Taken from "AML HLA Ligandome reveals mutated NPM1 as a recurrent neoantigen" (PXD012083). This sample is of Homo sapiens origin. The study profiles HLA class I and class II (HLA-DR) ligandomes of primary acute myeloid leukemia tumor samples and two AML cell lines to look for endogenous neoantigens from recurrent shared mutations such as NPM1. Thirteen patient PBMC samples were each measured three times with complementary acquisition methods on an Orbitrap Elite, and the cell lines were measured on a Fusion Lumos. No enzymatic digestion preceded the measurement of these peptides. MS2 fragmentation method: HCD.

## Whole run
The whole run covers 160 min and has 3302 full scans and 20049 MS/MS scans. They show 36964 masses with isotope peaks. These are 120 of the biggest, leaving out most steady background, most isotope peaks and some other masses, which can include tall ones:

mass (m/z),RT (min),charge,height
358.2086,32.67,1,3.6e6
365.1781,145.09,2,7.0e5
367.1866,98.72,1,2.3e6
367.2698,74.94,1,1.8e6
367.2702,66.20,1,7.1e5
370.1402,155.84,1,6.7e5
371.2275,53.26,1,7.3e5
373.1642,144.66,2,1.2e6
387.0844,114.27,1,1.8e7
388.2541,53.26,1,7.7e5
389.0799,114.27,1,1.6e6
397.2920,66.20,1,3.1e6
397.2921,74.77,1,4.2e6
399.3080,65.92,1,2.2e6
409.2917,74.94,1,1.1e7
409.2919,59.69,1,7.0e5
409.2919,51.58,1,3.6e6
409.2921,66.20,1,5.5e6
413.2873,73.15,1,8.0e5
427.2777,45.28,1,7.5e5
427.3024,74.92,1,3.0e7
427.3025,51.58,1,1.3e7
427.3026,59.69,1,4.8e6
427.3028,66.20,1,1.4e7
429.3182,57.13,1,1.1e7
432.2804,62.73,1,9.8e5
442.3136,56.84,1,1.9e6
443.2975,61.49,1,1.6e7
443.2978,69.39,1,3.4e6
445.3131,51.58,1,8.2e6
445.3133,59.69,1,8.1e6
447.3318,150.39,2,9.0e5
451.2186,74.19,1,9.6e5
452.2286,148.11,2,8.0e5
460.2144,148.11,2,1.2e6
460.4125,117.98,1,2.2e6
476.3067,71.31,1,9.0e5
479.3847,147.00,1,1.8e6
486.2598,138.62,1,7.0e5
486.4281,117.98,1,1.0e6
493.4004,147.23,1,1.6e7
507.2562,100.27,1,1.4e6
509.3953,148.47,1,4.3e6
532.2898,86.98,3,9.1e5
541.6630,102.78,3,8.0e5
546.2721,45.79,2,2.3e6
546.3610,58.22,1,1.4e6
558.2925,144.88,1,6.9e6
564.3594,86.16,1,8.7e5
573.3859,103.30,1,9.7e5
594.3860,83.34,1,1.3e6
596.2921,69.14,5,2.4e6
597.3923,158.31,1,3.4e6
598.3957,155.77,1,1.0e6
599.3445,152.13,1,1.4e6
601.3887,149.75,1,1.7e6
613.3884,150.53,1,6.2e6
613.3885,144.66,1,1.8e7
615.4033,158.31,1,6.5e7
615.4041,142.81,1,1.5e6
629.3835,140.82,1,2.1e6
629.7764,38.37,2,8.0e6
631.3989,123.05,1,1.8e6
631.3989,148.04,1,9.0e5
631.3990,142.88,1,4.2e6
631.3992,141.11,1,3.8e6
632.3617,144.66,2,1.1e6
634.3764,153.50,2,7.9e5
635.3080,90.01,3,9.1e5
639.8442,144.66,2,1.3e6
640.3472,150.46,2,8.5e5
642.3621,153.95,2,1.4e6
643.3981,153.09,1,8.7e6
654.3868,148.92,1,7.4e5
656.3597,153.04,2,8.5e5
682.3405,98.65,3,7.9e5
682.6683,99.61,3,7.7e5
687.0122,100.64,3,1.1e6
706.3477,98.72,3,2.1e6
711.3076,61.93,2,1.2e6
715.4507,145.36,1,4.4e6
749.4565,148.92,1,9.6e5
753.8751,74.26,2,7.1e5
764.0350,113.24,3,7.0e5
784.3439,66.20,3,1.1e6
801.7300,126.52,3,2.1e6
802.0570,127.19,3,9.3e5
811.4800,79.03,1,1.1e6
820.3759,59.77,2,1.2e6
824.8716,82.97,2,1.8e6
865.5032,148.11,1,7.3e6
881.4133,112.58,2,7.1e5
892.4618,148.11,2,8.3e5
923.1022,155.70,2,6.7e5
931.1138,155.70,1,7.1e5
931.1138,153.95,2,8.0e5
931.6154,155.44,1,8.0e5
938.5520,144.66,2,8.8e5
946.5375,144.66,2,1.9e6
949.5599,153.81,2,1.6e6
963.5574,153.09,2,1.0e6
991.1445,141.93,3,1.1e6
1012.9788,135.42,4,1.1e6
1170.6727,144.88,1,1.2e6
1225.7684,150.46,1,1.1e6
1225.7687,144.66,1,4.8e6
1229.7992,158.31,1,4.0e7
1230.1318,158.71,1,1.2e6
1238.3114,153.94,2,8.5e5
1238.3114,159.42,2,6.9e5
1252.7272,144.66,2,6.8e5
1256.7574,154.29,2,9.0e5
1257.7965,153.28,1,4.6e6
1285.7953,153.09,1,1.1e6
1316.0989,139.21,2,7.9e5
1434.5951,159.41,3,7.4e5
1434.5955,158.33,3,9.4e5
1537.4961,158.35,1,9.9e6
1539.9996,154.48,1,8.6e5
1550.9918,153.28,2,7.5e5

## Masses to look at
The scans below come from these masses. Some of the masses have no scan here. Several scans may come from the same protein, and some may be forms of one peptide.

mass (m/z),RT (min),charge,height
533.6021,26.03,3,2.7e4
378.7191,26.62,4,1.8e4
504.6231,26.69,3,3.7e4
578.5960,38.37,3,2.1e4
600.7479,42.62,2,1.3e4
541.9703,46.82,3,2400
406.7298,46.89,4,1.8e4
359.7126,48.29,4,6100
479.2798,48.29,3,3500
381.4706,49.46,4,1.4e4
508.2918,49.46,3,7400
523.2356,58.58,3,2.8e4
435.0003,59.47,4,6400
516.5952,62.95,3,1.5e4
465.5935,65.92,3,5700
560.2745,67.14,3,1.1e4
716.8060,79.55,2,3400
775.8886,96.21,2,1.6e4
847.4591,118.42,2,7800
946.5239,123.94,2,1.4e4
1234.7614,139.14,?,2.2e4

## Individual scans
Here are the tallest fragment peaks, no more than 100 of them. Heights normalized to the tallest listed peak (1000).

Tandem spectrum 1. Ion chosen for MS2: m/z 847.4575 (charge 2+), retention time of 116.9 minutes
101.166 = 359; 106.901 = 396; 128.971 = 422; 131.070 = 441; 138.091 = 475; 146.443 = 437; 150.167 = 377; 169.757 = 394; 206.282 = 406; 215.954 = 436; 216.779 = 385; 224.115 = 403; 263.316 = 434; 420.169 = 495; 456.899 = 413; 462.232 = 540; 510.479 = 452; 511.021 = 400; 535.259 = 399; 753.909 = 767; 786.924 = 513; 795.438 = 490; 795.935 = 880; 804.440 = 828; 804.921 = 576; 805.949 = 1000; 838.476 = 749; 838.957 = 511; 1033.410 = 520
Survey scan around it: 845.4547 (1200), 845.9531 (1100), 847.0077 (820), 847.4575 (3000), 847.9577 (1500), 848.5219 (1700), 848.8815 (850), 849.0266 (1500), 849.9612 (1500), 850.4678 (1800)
Peptide call: unknown

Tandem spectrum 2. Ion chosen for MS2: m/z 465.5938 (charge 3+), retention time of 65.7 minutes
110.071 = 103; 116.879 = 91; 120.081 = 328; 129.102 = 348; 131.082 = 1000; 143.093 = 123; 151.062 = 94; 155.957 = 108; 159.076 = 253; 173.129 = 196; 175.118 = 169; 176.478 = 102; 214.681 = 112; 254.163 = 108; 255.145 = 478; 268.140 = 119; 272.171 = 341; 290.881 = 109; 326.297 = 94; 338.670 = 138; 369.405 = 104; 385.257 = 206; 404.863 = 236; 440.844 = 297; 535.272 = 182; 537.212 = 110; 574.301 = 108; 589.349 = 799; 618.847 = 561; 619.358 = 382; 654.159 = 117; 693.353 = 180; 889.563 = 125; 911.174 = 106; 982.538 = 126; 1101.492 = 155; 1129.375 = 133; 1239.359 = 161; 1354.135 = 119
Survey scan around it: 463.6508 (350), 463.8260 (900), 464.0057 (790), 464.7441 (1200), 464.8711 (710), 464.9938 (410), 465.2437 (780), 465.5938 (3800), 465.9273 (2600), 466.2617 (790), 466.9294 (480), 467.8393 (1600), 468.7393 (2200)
Peptide call: SAPRHGSLGFLPR
ID confidence: 99%
Runners-up: nothing close
From: Large ribosomal subunit protein uL3 (RPL3, P39023)
Peak identities: 175.118 [y1 +R], 272.171 [y2 +P], 385.257 [y3 +L], 589.349 [y5 +GF], 618.847 [y11++], 159.076 [b2 +SA], 693.353 [b7], 254.163 [y2-H2O], 255.145 [y2-NH3], 131.082 [a2], 535.272 [PRHGS internal], 110.071 [immonium H], 120.081 [immonium F]

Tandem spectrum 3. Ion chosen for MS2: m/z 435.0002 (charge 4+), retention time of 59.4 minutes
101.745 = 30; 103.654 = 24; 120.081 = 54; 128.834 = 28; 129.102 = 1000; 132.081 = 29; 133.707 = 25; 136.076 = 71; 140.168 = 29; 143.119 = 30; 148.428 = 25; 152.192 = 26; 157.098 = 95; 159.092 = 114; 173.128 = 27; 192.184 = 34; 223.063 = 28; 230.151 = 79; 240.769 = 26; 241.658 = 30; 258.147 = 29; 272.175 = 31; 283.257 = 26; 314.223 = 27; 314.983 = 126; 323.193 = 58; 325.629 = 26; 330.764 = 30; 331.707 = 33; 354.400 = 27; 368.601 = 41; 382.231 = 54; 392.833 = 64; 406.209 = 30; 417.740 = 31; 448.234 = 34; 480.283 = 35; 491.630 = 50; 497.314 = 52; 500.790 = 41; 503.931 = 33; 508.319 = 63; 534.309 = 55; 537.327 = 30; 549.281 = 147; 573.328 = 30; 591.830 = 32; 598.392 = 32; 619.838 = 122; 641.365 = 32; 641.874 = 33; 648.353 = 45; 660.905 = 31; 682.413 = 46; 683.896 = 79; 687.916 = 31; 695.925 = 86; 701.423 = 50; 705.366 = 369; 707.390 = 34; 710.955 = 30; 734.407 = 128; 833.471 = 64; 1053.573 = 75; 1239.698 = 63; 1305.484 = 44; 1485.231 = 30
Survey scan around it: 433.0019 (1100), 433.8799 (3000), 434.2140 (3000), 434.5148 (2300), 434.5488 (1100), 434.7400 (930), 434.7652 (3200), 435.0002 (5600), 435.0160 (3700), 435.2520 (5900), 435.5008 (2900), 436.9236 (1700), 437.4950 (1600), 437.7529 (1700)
Peptide call: IGVTKGKGYKGVTSRW
ID confidence: 99%
Runners-up: nothing close
From: Large ribosomal subunit protein uL3 (RPL3, P39023)
Peak identities: 448.234 [y3 +SRW], 549.281 [y4 +T], 648.353 [y5 +V], 705.366 [y6 +G], 833.471 [y7 +K], 1053.573 [y9 +GY], 619.838 [y11++ +GK], 683.896 [y12++ +K], 734.407 [y13++ +T], 241.658 [b5-NH3++], 143.119 [a2], 258.147 [GVT internal], 314.223 [KGK internal], 406.209 [GKGY internal], 136.076 [immonium Y], 159.092 [immonium W]

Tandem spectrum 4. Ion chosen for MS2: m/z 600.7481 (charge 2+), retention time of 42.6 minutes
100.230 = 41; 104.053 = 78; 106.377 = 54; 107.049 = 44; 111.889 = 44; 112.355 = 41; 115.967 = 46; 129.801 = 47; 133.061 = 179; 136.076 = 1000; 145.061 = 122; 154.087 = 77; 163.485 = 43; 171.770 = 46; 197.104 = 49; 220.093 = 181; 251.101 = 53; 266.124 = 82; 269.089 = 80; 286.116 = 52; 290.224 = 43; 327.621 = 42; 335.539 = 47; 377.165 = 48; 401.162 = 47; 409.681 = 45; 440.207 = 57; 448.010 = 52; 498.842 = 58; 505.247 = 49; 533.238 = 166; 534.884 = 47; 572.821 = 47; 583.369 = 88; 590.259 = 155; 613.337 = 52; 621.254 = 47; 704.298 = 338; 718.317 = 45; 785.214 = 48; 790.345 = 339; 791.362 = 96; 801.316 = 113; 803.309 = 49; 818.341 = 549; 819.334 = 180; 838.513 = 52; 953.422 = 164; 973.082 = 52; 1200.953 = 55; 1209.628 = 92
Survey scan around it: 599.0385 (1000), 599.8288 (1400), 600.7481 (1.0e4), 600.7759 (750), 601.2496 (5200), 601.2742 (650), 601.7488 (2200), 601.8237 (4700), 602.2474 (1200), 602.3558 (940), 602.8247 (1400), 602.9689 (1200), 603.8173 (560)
Peptide call: GRMGMGNNYSGG
ID confidence: 98%
Runners-up: nothing close
From: Heterogeneous nuclear ribonucleoprotein H3 (HNRNPH3, P31942)
Peak identities: 133.061 [y2 +GG], 220.093 [y3 +S], 533.238 [b5], 590.259 [b6 +G], 704.298 [b7 +N], 818.341 [b8 +N], 197.104 [b2-NH3], 801.316 [b8-NH3], 401.162 [b8-NH3++], 790.345 [a8], 145.061 [SG internal], 251.101 [YS internal], 286.116 [GNN internal], 104.053 [immonium M], 136.076 [immonium Y]

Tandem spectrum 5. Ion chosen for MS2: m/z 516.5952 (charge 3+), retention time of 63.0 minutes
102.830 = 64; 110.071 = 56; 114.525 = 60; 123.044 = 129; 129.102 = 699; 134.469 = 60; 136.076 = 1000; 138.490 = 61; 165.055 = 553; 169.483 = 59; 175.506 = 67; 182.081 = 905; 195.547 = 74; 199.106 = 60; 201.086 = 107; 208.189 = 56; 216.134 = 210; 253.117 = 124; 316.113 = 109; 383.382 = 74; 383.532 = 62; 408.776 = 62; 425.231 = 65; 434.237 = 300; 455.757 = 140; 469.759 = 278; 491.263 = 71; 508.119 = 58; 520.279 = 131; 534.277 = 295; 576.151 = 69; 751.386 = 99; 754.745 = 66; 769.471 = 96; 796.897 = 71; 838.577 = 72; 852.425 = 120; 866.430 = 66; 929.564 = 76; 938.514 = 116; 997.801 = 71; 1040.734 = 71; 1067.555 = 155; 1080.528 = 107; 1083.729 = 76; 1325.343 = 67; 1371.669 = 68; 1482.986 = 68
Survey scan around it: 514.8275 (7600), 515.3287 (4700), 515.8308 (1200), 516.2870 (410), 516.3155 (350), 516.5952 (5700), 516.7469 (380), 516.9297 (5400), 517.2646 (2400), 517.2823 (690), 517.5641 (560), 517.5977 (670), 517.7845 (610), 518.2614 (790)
Peptide call: SKTKGHLDAELDAY
ID confidence: 90%
Runners-up: nothing close
From: Chromatin target of PRMT1 protein (CHTOP, Q9Y3Y2)
Peak identities: 182.081 [y1 +Y], 253.117 [y2 +A], 216.134 [b2 +SK], 434.237 [b8++], 938.514 [b9 +A], 469.759 [b9++], 1067.555 [b10 +E], 534.277 [b10++], 199.106 [b2-NH3], 425.231 [b8-H2O++], 201.086 [AE internal], 316.113 [DAE internal], 110.071 [immonium H], 136.076 [immonium Y]

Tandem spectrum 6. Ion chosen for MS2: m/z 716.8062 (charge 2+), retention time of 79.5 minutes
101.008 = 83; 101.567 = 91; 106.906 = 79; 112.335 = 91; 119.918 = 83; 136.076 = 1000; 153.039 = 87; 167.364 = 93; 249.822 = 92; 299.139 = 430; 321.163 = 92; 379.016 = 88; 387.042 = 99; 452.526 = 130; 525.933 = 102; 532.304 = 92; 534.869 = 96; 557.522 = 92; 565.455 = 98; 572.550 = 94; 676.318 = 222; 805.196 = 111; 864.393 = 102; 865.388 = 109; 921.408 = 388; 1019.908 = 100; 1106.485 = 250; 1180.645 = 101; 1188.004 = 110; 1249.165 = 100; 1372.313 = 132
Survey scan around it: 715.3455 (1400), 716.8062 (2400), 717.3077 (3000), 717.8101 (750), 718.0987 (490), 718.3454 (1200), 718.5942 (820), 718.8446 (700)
Peptide call: YYGQGGMSGGGWRG
ID confidence: 90%
Runners-up: nothing close
From: Heterogeneous nuclear ribonucleoprotein H3 (HNRNPH3, P31942)
Peak identities: 676.318 [y7], 864.393 [y9 +GM], 921.408 [y10 +G], 1106.485 [y12 +GQ], 299.139 [a2], 136.076 [immonium Y], 865.388 [y9 isotope]

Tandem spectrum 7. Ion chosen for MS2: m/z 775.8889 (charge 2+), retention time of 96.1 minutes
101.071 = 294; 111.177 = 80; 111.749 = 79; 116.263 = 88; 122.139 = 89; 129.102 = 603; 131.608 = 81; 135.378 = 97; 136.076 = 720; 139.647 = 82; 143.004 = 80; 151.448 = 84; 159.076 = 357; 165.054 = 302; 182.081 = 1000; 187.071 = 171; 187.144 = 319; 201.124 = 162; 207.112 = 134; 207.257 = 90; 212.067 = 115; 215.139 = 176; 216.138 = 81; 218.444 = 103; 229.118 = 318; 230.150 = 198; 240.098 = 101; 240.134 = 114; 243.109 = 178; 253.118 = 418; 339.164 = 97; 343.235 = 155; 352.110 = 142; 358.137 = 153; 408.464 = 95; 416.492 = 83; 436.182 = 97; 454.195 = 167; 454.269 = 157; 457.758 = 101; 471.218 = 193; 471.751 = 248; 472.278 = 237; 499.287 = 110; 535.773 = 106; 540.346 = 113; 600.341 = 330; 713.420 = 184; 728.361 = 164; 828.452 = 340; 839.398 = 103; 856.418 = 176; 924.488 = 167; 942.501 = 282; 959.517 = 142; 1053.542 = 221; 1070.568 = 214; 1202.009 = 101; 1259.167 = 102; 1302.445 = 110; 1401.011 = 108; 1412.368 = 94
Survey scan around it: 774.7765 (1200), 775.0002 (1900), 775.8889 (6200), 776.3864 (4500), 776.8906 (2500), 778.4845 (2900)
Peptide call: LTKEQLDNQLDAY
ID confidence: 99%
Runners-up: nothing close
From: Chromatin target of PRMT1 protein (CHTOP, Q9Y3Y2)
Peak identities: 182.081 [y1 +Y], 253.118 [y2 +A], 215.139 [b2 +LT], 343.235 [b3 +K], 472.278 [b4 +E], 600.341 [b5 +Q], 713.420 [b6 +L], 828.452 [b7 +D], 942.501 [b8 +N], 471.751 [b8++], 1070.568 [b9 +Q], 535.773 [b9++], 454.269 [b4-H2O], 924.488 [b8-H2O], 187.144 [a2], 159.076 [DA-CO internal], 187.071 [DA internal], 201.124 [LD-CO internal], 229.118 [LD internal], 230.150 [TK internal], 243.109 [NQ internal], 358.137 [DNQ internal], 471.218 [QLDN internal], 499.287 [KEQL internal], 101.071 [immonium Q], 136.076 [immonium Y]

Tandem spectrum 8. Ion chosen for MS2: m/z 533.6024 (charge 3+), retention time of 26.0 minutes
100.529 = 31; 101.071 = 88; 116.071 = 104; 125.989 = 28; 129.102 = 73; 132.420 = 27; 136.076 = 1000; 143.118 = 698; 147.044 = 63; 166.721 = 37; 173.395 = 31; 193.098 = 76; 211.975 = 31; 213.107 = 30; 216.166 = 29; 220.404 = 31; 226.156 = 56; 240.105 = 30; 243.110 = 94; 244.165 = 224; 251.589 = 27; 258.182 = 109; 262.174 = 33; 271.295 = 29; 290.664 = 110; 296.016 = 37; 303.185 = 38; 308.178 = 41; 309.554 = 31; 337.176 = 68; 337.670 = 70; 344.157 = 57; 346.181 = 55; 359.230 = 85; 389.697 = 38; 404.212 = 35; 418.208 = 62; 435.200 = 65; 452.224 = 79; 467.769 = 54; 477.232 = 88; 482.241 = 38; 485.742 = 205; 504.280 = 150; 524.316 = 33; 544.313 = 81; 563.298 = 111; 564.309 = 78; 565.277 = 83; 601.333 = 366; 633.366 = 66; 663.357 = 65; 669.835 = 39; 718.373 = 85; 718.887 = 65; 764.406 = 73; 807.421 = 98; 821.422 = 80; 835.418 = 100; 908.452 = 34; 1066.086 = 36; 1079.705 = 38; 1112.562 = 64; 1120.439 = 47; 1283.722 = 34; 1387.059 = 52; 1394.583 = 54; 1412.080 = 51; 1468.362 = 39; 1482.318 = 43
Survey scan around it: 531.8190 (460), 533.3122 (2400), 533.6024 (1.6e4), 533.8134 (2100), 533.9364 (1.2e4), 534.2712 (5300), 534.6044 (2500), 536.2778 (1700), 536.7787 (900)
Peptide call: QQQPAQPGPAASPAGPP
ID confidence: 90%
Runners-up: nothing close
From: Voltage-gated potassium channel KCNC3 (KCNC3, Q14003)
Peak identities: 116.071 [y1 +P], 764.406 [y9], 821.422 [y10 +G], 482.241 [b4], 835.418 [b8], 101.071 [a1], 807.421 [a8]

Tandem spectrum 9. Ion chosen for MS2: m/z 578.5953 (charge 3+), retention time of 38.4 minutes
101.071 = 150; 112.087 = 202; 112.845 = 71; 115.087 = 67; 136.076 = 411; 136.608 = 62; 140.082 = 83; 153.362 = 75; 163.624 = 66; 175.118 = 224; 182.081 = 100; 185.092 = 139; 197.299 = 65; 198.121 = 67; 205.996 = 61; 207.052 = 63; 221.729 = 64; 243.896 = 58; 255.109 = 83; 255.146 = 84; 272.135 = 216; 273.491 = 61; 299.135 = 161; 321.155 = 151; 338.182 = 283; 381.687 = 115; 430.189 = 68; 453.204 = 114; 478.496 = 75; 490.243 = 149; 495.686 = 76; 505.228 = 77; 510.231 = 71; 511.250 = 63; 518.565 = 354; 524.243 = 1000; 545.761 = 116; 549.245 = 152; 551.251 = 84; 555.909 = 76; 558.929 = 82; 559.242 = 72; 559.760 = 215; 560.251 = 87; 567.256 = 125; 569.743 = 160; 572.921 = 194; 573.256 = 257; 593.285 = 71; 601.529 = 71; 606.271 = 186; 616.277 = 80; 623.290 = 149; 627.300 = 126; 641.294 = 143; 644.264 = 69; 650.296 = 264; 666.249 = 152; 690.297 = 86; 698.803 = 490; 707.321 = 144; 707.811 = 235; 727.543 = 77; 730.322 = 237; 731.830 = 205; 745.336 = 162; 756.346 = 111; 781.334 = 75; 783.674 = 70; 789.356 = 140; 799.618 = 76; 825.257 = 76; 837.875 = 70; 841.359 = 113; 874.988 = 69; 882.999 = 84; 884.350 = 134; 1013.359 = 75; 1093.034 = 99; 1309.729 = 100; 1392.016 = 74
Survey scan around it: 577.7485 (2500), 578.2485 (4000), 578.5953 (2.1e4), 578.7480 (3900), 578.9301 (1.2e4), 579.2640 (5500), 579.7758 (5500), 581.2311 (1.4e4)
Peptide call: RDYNGRNQGGYDRY
ID confidence: 99%
Runners-up: nothing close
From: RNA-binding protein 3 (RBM3, P98179)
Peak identities: 182.081 [y1 +Y], 338.182 [y2 +R], 453.204 [y3 +D], 616.277 [y4 +Y], 730.322 [y6 +GG], 593.285 [y10++], 650.296 [y11++ +N], 731.830 [y12++ +Y], 789.356 [y13++ +D], 272.135 [b2 +RD], 549.245 [b4 +YN], 606.271 [b5 +G], 381.687 [b6++ +R], 559.760 [b10++], 641.294 [b11++ +Y], 698.803 [b12++ +D], 321.155 [y2-NH3], 841.359 [y7-NH3], 255.109 [b2-NH3], 745.336 [b6-NH3], 430.189 [b7-NH3++], 551.251 [b10-NH3++], 690.297 [b12-NH3++], 572.921 [parent-NH3+++], 101.071 [immonium Q], 112.087 [immonium R-NH3], 136.076 [immonium Y], 573.256 [parent-NH3+++ isotope]

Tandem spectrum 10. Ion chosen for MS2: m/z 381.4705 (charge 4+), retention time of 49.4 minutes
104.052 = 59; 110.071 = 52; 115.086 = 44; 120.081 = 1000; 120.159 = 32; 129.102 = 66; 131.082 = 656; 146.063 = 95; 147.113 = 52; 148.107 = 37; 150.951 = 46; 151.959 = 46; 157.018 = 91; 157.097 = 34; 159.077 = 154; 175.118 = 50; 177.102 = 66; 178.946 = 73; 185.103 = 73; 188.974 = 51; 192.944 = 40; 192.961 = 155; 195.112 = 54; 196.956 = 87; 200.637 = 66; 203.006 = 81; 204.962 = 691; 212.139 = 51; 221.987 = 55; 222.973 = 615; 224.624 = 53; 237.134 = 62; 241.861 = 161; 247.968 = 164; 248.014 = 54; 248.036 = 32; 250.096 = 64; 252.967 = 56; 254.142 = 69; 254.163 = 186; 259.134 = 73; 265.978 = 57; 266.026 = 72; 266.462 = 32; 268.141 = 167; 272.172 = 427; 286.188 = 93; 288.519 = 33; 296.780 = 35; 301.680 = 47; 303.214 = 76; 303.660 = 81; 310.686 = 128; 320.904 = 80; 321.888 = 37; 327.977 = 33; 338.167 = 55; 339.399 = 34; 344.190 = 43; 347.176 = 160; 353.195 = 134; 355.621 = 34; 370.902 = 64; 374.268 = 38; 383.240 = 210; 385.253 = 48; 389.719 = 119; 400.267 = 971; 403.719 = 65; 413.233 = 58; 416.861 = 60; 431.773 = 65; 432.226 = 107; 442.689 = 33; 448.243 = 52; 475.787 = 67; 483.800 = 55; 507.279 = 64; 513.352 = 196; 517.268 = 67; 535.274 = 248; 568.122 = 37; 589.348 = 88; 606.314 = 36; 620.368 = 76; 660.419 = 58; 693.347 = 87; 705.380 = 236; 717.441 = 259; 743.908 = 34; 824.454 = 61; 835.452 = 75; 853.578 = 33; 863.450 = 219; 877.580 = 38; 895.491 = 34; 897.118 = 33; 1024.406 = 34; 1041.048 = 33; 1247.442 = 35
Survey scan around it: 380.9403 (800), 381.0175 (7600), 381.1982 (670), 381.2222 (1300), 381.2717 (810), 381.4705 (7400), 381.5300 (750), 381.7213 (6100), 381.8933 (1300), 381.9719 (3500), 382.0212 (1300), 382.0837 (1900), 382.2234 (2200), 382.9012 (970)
Relative to scan 2, this peptide measures about 128.09 Da heavier. Shared peaks include scan 2's b2 and b7. Moved by the same mass: scan 2's y1 to 303.214 (y2 here), y2 to 400.267 (y3 here), y3 to 513.352 (y4 here), y5 to 717.441 (y6 here).
Peptide call: SAPRHGSLGFLPRK
ID confidence: 99%
Runners-up: nothing close
From: Large ribosomal subunit protein uL3 (RPL3, P39023)
Peak identities: 147.113 [y1 +K], 303.214 [y2 +R], 400.267 [y3 +P], 200.637 [y3++], 513.352 [y4 +L], 660.419 [y5 +F], 717.441 [y6 +G], 159.077 [b2 +SA], 606.314 [b6], 303.660 [b6++], 693.347 [b7 +S], 347.176 [b7++], 403.719 [b8++ +L], 863.450 [b9 +G], 432.226 [b9++], 129.102 [y1-H2O], 286.188 [y2-NH3], 383.240 [y3-NH3], 338.167 [b7-H2O++], 131.082 [a2], 835.452 [a9], 254.163 [PR internal], 448.243 [PRHG internal], 535.274 [PRHGS internal], 110.071 [immonium H], 120.081 [immonium F]

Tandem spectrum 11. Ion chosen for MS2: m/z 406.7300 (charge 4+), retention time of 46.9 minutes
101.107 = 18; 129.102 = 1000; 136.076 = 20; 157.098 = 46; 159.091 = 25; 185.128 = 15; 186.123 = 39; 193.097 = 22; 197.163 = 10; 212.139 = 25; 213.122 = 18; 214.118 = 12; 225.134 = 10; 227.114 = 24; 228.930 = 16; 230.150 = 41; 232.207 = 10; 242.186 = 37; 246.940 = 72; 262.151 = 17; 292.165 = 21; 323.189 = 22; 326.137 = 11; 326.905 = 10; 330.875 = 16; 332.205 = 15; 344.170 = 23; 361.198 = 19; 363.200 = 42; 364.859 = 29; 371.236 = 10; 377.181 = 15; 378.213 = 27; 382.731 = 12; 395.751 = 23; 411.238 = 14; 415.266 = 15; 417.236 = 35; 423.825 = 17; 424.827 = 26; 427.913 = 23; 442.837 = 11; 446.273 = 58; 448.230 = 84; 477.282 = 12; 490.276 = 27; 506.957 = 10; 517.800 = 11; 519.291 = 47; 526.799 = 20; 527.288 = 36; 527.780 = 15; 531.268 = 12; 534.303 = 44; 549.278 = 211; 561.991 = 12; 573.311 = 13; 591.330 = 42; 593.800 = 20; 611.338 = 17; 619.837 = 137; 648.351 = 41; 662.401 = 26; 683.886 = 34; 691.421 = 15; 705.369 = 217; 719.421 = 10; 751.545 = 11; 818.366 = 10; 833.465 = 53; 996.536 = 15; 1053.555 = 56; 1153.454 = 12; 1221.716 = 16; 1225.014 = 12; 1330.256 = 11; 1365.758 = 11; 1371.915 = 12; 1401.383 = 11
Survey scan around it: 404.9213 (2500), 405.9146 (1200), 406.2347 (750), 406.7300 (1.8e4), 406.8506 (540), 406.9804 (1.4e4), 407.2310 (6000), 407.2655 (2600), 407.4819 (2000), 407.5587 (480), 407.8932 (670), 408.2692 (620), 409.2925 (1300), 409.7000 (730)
Relative to scan 3, the neutral mass is about 113.08 Da lighter. Recurring here: that scan's y3, y4, y5, y6, y7, y9, y11++ and y12++.
Peptide call: GVTKGKGYKGVTSRW
ID confidence: 99%
Runners-up: nothing close
From: Large ribosomal subunit protein uL3 (RPL3, P39023)
Peak identities: 361.198 [y2 +RW], 448.230 [y3 +S], 549.278 [y4 +T], 648.351 [y5 +V], 705.369 [y6 +G], 833.465 [y7 +K], 417.236 [y7++], 996.536 [y8 +Y], 1053.555 [y9 +G], 591.330 [y10++ +K], 619.837 [y11++ +G], 683.886 [y12++ +K], 157.098 [b2 +GV], 344.170 [y2-NH3], 531.268 [y4-H2O], 129.102 [a2], 230.150 [a3], 186.123 [KG internal], 292.165 [YK internal], 415.266 [TKGK internal], 477.282 [KGYK internal], 101.107 [immonium K], 136.076 [immonium Y], 159.091 [immonium W]

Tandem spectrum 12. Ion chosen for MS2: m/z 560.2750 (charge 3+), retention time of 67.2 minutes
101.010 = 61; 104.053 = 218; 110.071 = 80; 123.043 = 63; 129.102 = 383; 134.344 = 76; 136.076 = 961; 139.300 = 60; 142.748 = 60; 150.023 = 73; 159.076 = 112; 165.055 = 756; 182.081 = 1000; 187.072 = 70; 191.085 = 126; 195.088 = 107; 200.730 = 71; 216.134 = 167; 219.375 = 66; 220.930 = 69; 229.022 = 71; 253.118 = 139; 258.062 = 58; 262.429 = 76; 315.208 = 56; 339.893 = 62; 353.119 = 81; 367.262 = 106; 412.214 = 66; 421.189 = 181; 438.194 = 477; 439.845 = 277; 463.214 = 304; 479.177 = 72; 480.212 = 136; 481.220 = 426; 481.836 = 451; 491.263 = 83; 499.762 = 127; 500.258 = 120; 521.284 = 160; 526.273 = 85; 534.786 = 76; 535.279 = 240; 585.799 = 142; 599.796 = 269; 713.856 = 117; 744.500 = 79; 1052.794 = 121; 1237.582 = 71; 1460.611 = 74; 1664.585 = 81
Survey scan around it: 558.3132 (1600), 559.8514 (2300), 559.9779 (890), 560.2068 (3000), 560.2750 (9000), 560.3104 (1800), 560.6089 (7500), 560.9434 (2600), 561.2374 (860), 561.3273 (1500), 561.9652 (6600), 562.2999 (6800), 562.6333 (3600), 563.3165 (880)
Against scan 5, this peptide measures about 131.04 Da heavier. The peaks in common include scan 5's y1 and y2. Shifted by that mass, divided by the ion's charge: scan 5's b8++ to 499.762 (b9++ here), b9++ to 535.279 (b10++ here), b10++ to 599.796 (b11++ here).
Peptide call: MSKTKGHLDAELDAY
ID confidence: 90%
Runners-up: nothing close
From: Chromatin target of PRMT1 protein (CHTOP, Q9Y3Y2)
Peak identities: 182.081 [y1 +Y], 253.118 [y2 +A], 481.220 [y4 +LD], 499.762 [b9++], 535.279 [b10++ +A], 599.796 [b11++ +E], 713.856 [b13++ +LD], 463.214 [y4-H2O], 526.273 [b10-H2O++], 191.085 [a2], 159.076 [DA-CO internal], 187.072 [DA internal], 195.088 [GH internal], 216.134 [SK internal], 104.053 [immonium M], 110.071 [immonium H], 136.076 [immonium Y]

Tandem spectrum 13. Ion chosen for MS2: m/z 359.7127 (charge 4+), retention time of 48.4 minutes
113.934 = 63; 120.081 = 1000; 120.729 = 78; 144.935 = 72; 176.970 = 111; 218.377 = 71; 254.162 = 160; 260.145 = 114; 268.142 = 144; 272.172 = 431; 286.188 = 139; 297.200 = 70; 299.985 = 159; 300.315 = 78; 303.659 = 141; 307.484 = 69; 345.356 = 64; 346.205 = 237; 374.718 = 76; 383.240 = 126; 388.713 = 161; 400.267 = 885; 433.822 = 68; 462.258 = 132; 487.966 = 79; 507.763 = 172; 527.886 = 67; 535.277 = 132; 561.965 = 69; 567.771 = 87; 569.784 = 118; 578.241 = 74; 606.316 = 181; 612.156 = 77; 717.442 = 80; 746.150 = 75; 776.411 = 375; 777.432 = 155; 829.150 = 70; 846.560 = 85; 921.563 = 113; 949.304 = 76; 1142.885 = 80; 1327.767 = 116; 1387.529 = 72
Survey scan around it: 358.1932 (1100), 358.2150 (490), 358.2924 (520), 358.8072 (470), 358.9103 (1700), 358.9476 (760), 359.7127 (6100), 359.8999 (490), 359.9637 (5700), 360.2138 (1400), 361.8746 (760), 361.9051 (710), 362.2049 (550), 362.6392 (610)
Relative to scan 10, this peptide measures about 87.03 Da lighter. Recurring here: that scan's y3 and y6. Moved by the same mass, divided by the ion's charge: scan 10's b6++ to 260.145 (b5++ here), b7 to 606.316 (b6 here), b7++ to 303.659 (b6++ here), b9 to 776.411 (b8 here), b9++ to 388.713 (b8++ here).
Peptide call: APRHGSLGFLPRK
ID confidence: 99%
Runners-up: nothing close
From: Large ribosomal subunit protein uL3 (RPL3, P39023)
Peak identities: 400.267 [y3 +PRK], 717.442 [y6 +GFL], 462.258 [b4], 260.145 [b5++ +G], 606.316 [b6 +S], 303.659 [b6++], 776.411 [b8 +LG], 388.713 [b8++], 286.188 [y2-NH3], 383.240 [y3-NH3], 297.200 [a3], 254.162 [PR internal], 535.277 [PRHGS internal], 120.081 [immonium F]

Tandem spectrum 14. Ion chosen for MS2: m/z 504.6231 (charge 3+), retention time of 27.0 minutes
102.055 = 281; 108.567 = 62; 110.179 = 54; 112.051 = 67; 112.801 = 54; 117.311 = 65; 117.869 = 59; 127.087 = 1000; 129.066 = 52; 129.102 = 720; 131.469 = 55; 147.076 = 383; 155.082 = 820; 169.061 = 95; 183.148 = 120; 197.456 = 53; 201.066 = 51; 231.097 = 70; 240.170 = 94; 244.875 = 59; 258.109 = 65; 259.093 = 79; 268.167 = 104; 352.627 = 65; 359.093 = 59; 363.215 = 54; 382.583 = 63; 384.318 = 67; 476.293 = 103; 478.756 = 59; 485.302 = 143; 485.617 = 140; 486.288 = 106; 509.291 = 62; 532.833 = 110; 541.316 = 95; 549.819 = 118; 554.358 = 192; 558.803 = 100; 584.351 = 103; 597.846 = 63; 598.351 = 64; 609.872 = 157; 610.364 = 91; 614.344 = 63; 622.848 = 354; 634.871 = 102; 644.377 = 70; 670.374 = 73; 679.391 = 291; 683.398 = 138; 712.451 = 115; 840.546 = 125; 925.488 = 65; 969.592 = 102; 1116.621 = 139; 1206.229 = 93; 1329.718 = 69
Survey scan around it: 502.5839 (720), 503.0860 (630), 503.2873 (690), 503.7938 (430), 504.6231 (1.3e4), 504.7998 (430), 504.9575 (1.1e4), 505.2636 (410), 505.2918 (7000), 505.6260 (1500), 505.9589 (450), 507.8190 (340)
Peptide call: GPLKKDRIAKEEGA
ID confidence: 90%
Runners-up: nothing close
From: Large ribosomal subunit protein uL3 (RPL3, P39023)
Peak identities: 147.076 [y2 +GA], 1116.621 [y10], 558.803 [y10++], 622.848 [y11++ +K], 679.391 [y12++ +L], 485.617 [y13+++ +P], 155.082 [b2 +GP], 268.167 [b3 +L], 554.358 [b10++], 683.398 [b12++ +EE], 129.066 [y2-H2O], 258.109 [y3-H2O], 614.344 [y11-NH3++], 609.872 [b11-H2O++], 610.364 [b11-NH3++], 127.087 [a2], 240.170 [a3], 231.097 [EE-CO internal], 259.093 [EE internal], 102.055 [immonium E]

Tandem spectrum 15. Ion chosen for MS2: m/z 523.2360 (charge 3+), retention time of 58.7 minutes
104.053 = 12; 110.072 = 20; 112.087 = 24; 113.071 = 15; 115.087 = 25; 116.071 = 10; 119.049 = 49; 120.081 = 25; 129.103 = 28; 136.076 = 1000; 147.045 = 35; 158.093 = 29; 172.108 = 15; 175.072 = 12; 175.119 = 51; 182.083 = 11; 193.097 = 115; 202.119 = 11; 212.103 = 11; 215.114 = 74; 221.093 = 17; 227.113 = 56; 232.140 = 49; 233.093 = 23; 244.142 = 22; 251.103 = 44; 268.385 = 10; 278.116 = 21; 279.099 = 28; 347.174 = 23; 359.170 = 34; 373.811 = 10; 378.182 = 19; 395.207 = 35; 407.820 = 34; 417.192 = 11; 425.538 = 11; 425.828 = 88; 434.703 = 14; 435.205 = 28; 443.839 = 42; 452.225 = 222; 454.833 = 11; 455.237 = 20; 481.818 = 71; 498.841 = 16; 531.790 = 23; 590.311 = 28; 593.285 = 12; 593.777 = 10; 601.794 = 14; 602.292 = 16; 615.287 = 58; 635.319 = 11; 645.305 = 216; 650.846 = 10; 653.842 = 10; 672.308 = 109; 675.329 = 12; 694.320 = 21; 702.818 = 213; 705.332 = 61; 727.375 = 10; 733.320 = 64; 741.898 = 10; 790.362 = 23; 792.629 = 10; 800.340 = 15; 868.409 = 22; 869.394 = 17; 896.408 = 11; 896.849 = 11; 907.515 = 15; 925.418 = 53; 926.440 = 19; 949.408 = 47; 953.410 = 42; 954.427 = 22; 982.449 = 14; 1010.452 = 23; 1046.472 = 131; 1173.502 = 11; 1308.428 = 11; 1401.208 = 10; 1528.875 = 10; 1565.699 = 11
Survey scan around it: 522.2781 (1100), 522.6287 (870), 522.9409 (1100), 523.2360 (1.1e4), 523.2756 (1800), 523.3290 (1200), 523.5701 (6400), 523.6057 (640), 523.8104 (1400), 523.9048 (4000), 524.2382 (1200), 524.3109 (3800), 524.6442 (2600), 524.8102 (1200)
Peptide call: YDSRPGGYGYGYGR
ID confidence: 99%
Runners-up: nothing close
From: RNA-binding protein 3 (RBM3, P98179)
Peak identities: 175.119 [y1 +R], 232.140 [y2 +G], 395.207 [y3 +Y], 452.225 [y4 +G], 615.287 [y5 +Y], 672.308 [y6 +G], 949.408 [y9 +GGY], 1046.472 [y10 +P], 601.794 [y11++ +R], 645.305 [y12++ +S], 702.818 [y13++ +D], 279.099 [b2 +YD], 733.320 [b7], 953.410 [b9 +YG], 1173.502 [b11 +YG], 158.093 [y1-NH3], 215.114 [y2-NH3], 378.182 [y3-NH3], 435.205 [y4-NH3], 593.285 [y11-NH3++], 251.103 [a2], 705.332 [a7], 925.418 [a9], 193.097 [GY-CO internal], 212.103 [PGG internal], 221.093 [GY internal], 244.142 [SR internal], 278.116 [GGY internal], 359.170 [DSR internal], 112.087 [immonium R-NH3], 136.076 [immonium Y], 602.292 [y11++ isotope]

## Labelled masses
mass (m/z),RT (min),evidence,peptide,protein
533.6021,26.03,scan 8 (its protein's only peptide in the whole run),QQQPAQPGPAASPAGPP,KCNC3 (rests on one peptide)
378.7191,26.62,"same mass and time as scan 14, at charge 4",GPLKKDRIAKEEGA,RPL3
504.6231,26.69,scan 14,GPLKKDRIAKEEGA,RPL3
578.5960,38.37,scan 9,RDYNGRNQGGYDRY,RBM3
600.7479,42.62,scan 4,GRMGMGNNYSGG,HNRNPH3
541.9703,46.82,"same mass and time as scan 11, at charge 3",GVTKGKGYKGVTSRW,RPL3
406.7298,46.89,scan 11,GVTKGKGYKGVTSRW,RPL3
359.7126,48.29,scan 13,APRHGSLGFLPRK,RPL3
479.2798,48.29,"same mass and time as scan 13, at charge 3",APRHGSLGFLPRK,RPL3
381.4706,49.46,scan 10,SAPRHGSLGFLPRK,RPL3
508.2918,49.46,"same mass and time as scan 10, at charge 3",SAPRHGSLGFLPRK,RPL3
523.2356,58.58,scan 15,YDSRPGGYGYGYGR,RBM3
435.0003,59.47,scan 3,IGVTKGKGYKGVTSRW,RPL3
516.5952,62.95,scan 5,SKTKGHLDAELDAY,CHTOP
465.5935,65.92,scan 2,SAPRHGSLGFLPR,RPL3
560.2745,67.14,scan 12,MSKTKGHLDAELDAY,CHTOP
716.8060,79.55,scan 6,YYGQGGMSGGGWRG,HNRNPH3
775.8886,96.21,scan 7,LTKEQLDNQLDAY,CHTOP
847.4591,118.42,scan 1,unlabelled,-
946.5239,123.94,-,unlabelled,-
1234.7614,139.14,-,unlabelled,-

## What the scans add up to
- Scans 2, 3, 10, 11, 13 and 14: 6 peptides of Large ribosomal subunit protein uL3 (RPL3, P39023). These scans cover residues 7-20, 220-235 and 390-403 of its 403 residues.
- Scans 4 and 6: 2 peptides of Heterogeneous nuclear ribonucleoprotein H3 (HNRNPH3, P31942). These scans cover residues 300-311 and 331-344 of its 346 residues.
- Scans 5, 7 and 12: 3 peptides of Chromatin target of PRMT1 protein (CHTOP, Q9Y3Y2). These scans cover residues 211-238 of its 248 residues.
- Scans 9 and 15: 2 peptides of RNA-binding protein 3 (RBM3, P98179). These scans cover residues 118-131 and 133-146 of its 157 residues.